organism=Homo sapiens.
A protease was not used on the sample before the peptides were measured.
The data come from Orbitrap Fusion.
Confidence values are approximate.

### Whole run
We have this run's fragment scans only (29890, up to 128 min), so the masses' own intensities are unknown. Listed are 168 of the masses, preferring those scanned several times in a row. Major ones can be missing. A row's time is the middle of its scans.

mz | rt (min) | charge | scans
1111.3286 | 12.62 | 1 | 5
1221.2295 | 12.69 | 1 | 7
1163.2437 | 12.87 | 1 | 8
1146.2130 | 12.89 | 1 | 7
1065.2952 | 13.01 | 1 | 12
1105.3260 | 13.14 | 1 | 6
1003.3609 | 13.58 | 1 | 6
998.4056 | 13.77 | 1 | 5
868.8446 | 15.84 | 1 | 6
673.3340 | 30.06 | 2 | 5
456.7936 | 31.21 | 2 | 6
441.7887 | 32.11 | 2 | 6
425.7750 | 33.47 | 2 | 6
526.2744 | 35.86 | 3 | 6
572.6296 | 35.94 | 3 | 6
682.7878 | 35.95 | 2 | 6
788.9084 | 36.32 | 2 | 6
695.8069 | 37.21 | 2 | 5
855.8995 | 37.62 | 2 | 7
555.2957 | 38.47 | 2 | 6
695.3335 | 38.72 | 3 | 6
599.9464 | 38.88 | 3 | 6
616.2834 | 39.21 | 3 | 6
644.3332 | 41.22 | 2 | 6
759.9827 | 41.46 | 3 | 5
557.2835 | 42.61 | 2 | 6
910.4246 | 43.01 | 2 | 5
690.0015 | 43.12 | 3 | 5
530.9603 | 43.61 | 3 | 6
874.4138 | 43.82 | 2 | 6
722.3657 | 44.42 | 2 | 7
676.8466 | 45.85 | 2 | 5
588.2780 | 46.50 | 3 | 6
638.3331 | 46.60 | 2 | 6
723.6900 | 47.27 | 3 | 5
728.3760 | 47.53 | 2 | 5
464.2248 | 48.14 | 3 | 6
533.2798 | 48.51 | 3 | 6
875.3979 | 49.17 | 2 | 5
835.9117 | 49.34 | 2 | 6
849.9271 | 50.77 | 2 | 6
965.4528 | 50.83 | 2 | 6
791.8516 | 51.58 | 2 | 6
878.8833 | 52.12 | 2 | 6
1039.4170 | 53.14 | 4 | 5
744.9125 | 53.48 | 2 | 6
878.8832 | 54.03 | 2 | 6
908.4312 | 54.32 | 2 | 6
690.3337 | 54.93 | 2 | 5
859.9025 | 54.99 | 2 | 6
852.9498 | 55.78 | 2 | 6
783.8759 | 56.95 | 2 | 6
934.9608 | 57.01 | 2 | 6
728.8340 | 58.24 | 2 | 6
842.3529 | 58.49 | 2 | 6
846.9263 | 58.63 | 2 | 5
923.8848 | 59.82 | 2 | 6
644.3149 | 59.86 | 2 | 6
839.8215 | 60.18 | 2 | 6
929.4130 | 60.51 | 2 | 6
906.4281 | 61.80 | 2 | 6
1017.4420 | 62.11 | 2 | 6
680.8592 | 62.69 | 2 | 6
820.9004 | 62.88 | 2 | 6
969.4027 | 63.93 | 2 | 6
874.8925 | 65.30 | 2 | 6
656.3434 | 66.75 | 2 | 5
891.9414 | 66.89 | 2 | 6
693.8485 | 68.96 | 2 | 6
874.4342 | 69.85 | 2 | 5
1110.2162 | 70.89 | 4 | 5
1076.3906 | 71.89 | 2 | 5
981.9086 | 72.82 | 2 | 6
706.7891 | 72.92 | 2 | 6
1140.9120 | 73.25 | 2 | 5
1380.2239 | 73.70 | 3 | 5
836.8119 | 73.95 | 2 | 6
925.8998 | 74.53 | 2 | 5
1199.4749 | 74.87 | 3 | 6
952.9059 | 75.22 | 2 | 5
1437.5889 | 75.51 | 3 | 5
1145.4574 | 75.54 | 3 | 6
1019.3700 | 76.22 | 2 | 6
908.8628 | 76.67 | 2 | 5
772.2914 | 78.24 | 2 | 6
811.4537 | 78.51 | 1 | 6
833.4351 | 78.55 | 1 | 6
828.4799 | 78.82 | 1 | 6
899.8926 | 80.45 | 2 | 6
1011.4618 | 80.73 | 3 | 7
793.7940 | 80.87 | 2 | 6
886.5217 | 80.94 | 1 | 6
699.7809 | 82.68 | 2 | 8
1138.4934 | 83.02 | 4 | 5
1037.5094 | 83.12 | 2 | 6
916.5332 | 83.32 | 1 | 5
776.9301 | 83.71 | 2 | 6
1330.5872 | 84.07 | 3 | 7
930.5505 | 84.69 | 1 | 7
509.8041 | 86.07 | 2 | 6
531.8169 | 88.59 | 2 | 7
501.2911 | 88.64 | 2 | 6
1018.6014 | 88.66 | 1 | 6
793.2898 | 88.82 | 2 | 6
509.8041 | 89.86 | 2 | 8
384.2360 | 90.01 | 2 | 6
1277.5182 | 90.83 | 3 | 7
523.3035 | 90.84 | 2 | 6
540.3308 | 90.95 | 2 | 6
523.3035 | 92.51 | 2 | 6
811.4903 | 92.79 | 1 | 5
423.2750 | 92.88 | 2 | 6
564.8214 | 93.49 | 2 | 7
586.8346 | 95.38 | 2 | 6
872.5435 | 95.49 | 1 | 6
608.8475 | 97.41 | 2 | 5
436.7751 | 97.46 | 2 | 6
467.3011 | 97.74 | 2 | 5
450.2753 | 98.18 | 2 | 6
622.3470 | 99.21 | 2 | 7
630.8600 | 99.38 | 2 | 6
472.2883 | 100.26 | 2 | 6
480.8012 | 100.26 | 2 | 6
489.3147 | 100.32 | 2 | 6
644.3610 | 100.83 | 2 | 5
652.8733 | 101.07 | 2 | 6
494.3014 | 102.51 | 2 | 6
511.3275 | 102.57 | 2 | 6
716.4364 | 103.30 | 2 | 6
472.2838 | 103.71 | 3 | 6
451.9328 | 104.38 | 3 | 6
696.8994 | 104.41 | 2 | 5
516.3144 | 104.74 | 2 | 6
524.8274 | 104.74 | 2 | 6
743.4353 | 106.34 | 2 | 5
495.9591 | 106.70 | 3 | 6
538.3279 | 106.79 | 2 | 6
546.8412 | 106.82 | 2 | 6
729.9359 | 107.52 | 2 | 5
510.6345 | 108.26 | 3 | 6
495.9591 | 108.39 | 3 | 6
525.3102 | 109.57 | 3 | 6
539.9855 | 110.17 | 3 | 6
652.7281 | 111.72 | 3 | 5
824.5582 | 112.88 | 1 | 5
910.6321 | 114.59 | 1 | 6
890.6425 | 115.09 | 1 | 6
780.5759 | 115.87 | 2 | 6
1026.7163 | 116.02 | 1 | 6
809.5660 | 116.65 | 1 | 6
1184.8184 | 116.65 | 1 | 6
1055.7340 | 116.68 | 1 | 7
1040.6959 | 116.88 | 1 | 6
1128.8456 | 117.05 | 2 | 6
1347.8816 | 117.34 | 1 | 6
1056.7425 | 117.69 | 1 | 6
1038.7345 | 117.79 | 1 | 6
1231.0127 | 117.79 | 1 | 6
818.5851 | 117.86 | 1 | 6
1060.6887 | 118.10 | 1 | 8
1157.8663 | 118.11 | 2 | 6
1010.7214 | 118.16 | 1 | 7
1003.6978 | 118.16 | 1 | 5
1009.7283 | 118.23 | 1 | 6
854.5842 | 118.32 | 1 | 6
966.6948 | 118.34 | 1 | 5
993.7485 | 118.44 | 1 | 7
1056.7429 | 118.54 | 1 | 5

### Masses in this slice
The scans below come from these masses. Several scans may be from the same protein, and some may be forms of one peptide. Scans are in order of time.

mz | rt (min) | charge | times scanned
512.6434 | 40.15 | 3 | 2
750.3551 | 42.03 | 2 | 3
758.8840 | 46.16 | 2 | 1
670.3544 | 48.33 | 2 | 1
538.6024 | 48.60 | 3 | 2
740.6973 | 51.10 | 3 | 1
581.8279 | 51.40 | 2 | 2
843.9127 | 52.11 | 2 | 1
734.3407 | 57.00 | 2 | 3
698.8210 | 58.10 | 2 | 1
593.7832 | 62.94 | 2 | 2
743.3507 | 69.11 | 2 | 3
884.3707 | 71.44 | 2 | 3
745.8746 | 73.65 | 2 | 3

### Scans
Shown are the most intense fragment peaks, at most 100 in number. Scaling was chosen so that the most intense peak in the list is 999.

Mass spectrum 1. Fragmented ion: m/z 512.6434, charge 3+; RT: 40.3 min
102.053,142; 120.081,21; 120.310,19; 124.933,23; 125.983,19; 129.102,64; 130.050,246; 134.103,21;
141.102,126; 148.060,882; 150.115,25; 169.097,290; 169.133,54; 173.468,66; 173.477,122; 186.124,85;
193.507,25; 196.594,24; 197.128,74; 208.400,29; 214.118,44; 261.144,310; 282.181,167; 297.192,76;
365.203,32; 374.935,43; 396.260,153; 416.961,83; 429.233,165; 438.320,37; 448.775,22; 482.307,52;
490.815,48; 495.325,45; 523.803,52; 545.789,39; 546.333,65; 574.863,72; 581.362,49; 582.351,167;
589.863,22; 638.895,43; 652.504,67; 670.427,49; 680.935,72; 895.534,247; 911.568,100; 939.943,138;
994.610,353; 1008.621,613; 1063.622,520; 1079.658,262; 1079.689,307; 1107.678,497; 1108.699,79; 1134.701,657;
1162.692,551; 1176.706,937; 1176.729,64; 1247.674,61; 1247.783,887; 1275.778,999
Peak annotations:
Imm-E	102.053
y1-H2O	130.050
y1	148.060
a2	169.133
b2	197.128
y2	261.144
int(IPA)	282.181
int(PAK)	297.192
b4	396.260
y4	429.233
b5	495.325
b9	895.534
b10	994.610
a11	1079.689
b11	1107.678
a13	1247.783
b13	1275.778
Top candidate: VPAKVASKNVIPALE (prob. 0.99)

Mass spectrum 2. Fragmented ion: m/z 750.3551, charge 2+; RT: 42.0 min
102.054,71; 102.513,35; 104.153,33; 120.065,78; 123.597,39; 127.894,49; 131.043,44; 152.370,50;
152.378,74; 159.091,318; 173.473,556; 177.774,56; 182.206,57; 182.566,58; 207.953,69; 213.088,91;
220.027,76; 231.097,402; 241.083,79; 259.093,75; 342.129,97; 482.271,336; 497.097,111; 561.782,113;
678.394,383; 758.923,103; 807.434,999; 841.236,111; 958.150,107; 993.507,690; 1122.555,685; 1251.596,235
Peak annotations:
y1-H2O	102.054
y1	120.065
Imm-W	159.091
y2-H2O	231.097
int(EE-H2O)	241.083
int(EE)	259.093
b5	482.271
b10++	561.782
b7	678.394
b8	807.434
b9	993.507
b10	1122.555
b11	1251.596
Top candidate: KPQGAPVEWEEET (prob. 0.99)

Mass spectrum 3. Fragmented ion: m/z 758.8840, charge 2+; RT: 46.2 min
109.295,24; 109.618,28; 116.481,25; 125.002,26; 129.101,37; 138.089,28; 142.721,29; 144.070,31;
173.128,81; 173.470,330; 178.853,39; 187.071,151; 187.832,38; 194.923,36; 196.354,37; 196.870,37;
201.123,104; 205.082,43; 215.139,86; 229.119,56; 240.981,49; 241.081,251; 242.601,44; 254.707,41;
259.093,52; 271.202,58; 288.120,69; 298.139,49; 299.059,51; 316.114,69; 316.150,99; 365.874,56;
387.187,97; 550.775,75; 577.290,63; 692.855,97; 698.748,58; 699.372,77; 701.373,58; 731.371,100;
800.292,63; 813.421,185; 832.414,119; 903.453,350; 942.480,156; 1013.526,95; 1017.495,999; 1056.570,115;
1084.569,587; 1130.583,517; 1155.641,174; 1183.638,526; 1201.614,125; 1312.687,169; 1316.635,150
Peak annotations:
a2	173.128
y2-H2O	187.071
b2	201.123
y2	205.082
int(VE)	229.119
int(EE-H2O)	241.081
int(EE)	259.093
int(TDA)	288.120
b3-H2O	298.139
y3-H2O	316.114
b3	316.150
b4	387.187
y7	731.371
y8	832.414
y9	903.453
b10	1013.526
y10	1017.495
b11	1084.569
y11	1130.583
a12	1155.641
b12	1183.638
y12	1201.614
b13	1312.687
y13	1316.635
Top candidate: VTDALNATRAAVEEG (prob. 0.99)

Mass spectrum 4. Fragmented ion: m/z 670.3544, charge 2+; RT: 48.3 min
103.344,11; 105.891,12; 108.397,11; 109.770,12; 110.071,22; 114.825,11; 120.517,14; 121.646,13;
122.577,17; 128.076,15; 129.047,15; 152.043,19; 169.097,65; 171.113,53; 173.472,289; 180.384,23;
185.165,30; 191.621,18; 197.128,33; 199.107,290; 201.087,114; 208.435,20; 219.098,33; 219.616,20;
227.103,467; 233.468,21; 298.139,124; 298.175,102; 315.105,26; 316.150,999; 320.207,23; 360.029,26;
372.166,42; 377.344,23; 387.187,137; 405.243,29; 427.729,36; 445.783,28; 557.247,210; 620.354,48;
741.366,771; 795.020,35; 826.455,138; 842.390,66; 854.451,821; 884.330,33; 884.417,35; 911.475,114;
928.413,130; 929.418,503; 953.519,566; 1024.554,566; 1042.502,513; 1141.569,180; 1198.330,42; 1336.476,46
Peak annotations:
Imm-H	110.071
int(AP)	169.097
int(VA)	171.113
int(PE-CO)	199.107
y2-H2O	201.087
y2	219.098
int(PE)	227.103
y3-H2O	298.139
y3	316.150
b3	372.166
y4	387.187
b8++	427.729
b5	557.247
b7	741.366
a8	826.455
b8	854.451
b9	953.519
b10	1024.554
Top candidate: AYHGQIAIVAPEA (prob. 0.99)

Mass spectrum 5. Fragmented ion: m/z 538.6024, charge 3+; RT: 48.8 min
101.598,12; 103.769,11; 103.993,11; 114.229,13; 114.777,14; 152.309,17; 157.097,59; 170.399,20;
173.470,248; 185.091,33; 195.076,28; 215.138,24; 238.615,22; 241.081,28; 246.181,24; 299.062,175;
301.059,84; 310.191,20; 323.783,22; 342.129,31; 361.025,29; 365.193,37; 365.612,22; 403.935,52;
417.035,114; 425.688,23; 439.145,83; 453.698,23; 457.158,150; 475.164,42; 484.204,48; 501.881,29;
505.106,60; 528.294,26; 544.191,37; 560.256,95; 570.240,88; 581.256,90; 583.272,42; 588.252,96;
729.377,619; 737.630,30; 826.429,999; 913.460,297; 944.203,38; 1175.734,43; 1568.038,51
Peak annotations:
int(SP-CO)	157.097
int(SP)	185.091
b2-H2O	241.081
y2	246.181
b3-H2O	342.129
y6++	365.193
b4-H2O	457.158
b4	475.164
int(PQEE)	484.204
a5	560.256
b5-H2O	570.240
int(PPQEE)	581.256
int(PQEEV)	583.272
b5	588.252
y6	729.377
y7	826.429
y8	913.460
Top candidate: EETDLISPPQEEVK (prob. 0.90)

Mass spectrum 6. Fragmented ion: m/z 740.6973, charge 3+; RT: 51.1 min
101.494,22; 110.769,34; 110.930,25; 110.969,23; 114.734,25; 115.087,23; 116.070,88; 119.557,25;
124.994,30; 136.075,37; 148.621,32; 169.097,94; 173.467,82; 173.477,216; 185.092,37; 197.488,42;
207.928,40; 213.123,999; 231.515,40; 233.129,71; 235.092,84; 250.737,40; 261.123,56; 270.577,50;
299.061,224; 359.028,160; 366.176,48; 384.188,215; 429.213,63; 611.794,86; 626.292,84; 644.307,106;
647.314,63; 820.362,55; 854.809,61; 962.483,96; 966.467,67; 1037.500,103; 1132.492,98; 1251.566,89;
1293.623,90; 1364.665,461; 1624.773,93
Peak annotations:
y1	116.070
Imm-Y	136.075
int(PA)	169.097
y2	213.123
int(PY-CO)	233.129
int(PY)	261.123
int(PASQ)	384.188
int(PPAY)	429.213
b13++	611.794
int(PYPASQ)	644.307
b14++	647.314
b9	966.467
b10	1037.500
b14	1293.623
b15	1364.665
b17	1624.773
Top candidate: GPPAYHETLAGGAAAPYPASQPP (prob. 0.90)

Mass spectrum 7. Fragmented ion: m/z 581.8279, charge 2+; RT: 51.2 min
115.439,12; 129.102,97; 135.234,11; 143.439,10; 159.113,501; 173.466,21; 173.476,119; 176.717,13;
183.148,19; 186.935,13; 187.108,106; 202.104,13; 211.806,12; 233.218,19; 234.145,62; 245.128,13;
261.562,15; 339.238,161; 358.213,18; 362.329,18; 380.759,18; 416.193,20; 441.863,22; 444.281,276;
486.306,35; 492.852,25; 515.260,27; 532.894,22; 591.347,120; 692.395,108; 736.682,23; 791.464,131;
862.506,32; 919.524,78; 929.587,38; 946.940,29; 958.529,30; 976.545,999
Peak annotations:
a2	159.113
b2	187.108
y2	234.145
int(FP)	245.128
int(PLK)	339.238
int(FPL)	358.213
y4	444.281
int(FPLK)	486.306
y5	591.347
y6	692.395
y7	791.464
y8	862.506
y9	919.524
y10-H2O	958.529
y10	976.545
Top candidate: SVGGAVTFPLKS (prob. 0.99)

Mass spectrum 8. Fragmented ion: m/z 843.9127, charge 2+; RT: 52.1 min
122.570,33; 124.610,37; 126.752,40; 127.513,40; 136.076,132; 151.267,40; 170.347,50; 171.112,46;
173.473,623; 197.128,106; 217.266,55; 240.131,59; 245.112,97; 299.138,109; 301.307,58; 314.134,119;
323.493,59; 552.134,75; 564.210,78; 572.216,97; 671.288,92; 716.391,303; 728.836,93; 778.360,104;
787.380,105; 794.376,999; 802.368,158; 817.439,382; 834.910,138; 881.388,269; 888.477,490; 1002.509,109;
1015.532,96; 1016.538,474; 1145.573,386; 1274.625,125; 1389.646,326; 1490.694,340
Peak annotations:
int(GL)	171.112
b2	197.128
int(PTD)	314.134
int(PTDEE)	572.216
b6	671.288
y6	716.391
b14++	778.360
y14++	794.376
y7	817.439
parent-H2O++	834.910
y8	888.477
y9	1016.538
y10	1145.573
y11	1274.625
y12	1389.646
y13	1490.694
Top candidate: VPTDEEQATGLEREI (prob. 0.99)

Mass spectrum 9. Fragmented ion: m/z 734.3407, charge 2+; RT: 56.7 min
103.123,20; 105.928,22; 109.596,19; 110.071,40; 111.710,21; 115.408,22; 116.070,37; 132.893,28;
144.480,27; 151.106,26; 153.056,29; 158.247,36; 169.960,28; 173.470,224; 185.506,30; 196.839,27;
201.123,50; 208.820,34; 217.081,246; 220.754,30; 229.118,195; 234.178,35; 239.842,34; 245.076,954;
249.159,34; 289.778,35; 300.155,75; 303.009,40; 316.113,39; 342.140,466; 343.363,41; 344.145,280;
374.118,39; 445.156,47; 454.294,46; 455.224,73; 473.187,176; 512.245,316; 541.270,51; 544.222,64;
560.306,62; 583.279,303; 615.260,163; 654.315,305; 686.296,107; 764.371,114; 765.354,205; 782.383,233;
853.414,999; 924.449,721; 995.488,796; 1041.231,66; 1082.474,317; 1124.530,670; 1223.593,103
Peak annotations:
Imm-H	110.071
int(EV-CO)	201.123
a2	217.081
int(EV)	229.118
b2	245.076
int(VEA)	300.155
y3	342.140
b3	344.145
y4	455.224
b4	473.187
y5	512.245
b5	544.222
y6	583.279
b6	615.260
y7	654.315
b7	686.296
y8-H2O	764.371
y8-NH3	765.354
y8	782.383
y9	853.414
y10	924.449
y11	995.488
y12	1124.530
y13	1223.593
Top candidate: DEVEAAAQAAGIHDA (prob. 0.99)

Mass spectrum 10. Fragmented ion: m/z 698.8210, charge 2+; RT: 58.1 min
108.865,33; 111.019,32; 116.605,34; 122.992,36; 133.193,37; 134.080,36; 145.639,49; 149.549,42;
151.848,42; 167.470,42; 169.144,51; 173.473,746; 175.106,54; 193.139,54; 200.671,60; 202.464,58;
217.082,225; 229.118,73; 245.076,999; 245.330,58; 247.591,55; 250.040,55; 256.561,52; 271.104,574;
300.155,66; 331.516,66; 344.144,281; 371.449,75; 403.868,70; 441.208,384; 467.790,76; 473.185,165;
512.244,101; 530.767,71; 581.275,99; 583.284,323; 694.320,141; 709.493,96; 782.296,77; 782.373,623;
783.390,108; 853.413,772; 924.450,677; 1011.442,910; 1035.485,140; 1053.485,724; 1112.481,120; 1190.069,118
Against scan 9, the neutral mass is about 71.04 Da lighter. Recurring here: that scan's b2, b3 and b4. Moved by the same mass: scan 9's y3 to 271.104 (y2 here), y5 to 441.208 (y4 here), y6 to 512.244 (y5 here), y7 to 583.284 (y6 here), y9 to 782.373 (y8 here).
Peak annotations:
a2	217.082
int(EV)	229.118
b2	245.076
y2	271.104
int(VEA)	300.155
b3	344.144
y4	441.208
b4	473.185
y5	512.244
y6	583.284
y8	782.373
y9	853.413
y10	924.450
y11-H2O	1035.485
y11	1053.485
Top candidate: DEVEAAAQAAGIHD (prob. 0.99)

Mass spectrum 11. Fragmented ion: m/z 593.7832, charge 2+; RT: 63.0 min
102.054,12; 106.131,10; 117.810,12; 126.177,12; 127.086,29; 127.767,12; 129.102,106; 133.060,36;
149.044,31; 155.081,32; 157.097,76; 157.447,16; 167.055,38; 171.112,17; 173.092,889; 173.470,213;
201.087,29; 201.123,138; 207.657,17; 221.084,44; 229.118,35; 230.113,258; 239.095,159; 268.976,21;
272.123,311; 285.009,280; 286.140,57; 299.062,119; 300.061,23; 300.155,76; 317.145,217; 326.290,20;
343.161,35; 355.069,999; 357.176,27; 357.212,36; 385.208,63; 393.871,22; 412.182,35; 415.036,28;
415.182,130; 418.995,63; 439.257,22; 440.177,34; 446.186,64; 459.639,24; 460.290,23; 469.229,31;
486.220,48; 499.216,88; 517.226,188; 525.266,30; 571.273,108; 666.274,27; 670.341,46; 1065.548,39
Peak annotations:
Imm-E	102.054
a2	129.102
y2-H2O	155.081
b2	157.097
int(VA)	171.112
y2	173.092
int(AE)	201.087
int(DI-CO)	201.123
int(DI)	229.118
y3	230.113
b3	272.123
int(ADV)	286.140
int(DIA)	300.155
y4	317.145
int(ADVA)	357.176
a4	357.212
b4	385.208
int(DIAD)	415.182
y5	446.186
y6-H2O	499.216
y6	517.226
b6	571.273
b7	670.341
Top candidate: GVDIADVAESGPG (prob. 0.99)

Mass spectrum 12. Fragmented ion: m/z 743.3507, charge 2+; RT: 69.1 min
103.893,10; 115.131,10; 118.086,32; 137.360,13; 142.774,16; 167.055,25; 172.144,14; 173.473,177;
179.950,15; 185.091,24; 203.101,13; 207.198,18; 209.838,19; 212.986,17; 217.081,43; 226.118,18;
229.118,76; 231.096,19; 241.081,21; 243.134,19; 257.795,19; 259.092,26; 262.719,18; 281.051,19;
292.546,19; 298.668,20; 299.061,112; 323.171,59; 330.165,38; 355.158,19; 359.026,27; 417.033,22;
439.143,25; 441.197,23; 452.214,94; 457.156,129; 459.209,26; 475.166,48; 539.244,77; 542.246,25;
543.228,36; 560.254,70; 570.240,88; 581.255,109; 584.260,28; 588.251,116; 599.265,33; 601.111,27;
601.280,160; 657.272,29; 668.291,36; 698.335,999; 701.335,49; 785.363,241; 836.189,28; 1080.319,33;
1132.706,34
Against scan 5, this peptide measures about 128.10 Da lighter. The peaks in common include scan 5's b4 and b5. Shifted by that mass: that scan's y2 to 118.086 (y1 here), y6 to 601.280 (y5 here), y7 to 698.335 (y6 here), y8 to 785.363 (y7 here).
Peak annotations:
y1	118.086
int(SP)	185.091
int(TD)	217.081
int(PQ)	226.118
y2-H2O	229.118
a2	231.096
b2-H2O	241.081
b2	259.092
int(PPQ)	323.171
int(TDL)	330.165
int(PQE)	355.158
int(PPQE)	452.214
b4-H2O	457.156
int(ETDL)	459.209
b4	475.166
a5	560.254
b5-H2O	570.240
int(PPQEE)	581.255
y5-NH3	584.260
b5	588.251
y5	601.280
y6	698.335
b6	701.335
y7	785.363
Top candidate: EETDLISPPQEEV (prob. 0.98)

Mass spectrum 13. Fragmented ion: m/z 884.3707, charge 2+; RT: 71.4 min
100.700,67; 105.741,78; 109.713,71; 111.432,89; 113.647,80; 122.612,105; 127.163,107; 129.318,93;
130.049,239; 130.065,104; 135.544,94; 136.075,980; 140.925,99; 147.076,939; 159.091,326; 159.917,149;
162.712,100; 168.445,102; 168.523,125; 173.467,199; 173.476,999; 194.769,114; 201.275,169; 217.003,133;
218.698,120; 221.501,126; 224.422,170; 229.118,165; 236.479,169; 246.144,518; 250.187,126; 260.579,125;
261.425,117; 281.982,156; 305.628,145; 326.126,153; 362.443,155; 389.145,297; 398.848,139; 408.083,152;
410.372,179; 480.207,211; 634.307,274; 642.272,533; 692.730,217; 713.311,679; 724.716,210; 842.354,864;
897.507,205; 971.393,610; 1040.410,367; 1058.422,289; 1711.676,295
Peak annotations:
y1-NH3	130.049
Imm-Y	136.075
y1	147.076
Imm-W	159.091
y2-NH3	229.118
y2	246.144
int(SWD)	389.145
b6	642.272
b7	713.311
b8	842.354
b9	971.393
b10-H2O	1040.410
b10	1058.422
Top candidate: NPEETAAEESWDYVQ (prob. 0.99)

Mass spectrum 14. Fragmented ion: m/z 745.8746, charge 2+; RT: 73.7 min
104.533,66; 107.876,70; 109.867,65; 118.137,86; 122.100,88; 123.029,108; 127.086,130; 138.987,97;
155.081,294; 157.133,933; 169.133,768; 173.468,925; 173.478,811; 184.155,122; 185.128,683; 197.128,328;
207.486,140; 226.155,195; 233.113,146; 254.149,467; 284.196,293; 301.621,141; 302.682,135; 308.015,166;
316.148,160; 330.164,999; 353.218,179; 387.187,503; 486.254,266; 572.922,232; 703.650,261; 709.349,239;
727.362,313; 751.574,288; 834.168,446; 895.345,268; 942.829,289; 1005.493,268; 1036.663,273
Peak annotations:
a2	157.133
b2	185.128
y2	233.113
int(VGP)	254.149
b3	284.196
int(VDT)	316.148
y3	330.164
int(VGPV)	353.218
y4	387.187
y5	486.254
b8-H2O	727.362
b10	1005.493
Top candidate: AIVDTGTSLM[Oxidation]VGPVD (prob. 0.90)

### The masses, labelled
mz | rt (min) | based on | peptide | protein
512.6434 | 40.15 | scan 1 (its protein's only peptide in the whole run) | VPAKVASKNVIPALE | PSAP (rests on one peptide)
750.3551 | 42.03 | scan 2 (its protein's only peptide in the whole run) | KPQGAPVEWEEET | CHL1 (rests on one peptide)
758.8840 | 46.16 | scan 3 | VTDALNATRAAVEEG | HSPD1
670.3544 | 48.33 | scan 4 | AYHGQIAIVAPEA | LNPEP
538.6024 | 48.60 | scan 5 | EETDLISPPQEEVK | TGOLN2
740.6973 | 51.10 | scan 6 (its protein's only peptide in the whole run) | GPPAYHETLAGGAAAPYPASQPP | SHISA5 (rests on one peptide)
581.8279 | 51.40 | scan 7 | SVGGAVTFPLKS | SLAMF7
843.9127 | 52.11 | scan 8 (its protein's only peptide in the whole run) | VPTDEEQATGLEREI | COX5B (rests on one peptide)
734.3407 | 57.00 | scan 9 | DEVEAAAQAAGIHDA | ABCB6
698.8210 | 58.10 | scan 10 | DEVEAAAQAAGIHD | ABCB6
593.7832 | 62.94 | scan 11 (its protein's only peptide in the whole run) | GVDIADVAESGPG | SLC6A6 (rests on one peptide)
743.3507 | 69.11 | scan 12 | EETDLISPPQEEV | TGOLN2
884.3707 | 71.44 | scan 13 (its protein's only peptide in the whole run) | NPEETAAEESWDYVQ | CD37 (rests on one peptide)
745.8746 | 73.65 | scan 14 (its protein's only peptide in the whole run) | AIVDTGTSLM[Oxidation]VGPVD | CTSD (rests on one peptide)

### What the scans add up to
- Scans 5 and 12: 2 peptides of Trans-Golgi network integral membrane protein 2 (TGOLN2, O43493). These scans cover residues 300-313 of its 437 residues.
- Scans 9 and 10: 2 peptides of ATP-binding cassette sub-family B member 6 (ABCB6, Q9NP58). These scans cover residues 694-708 of its 842 residues.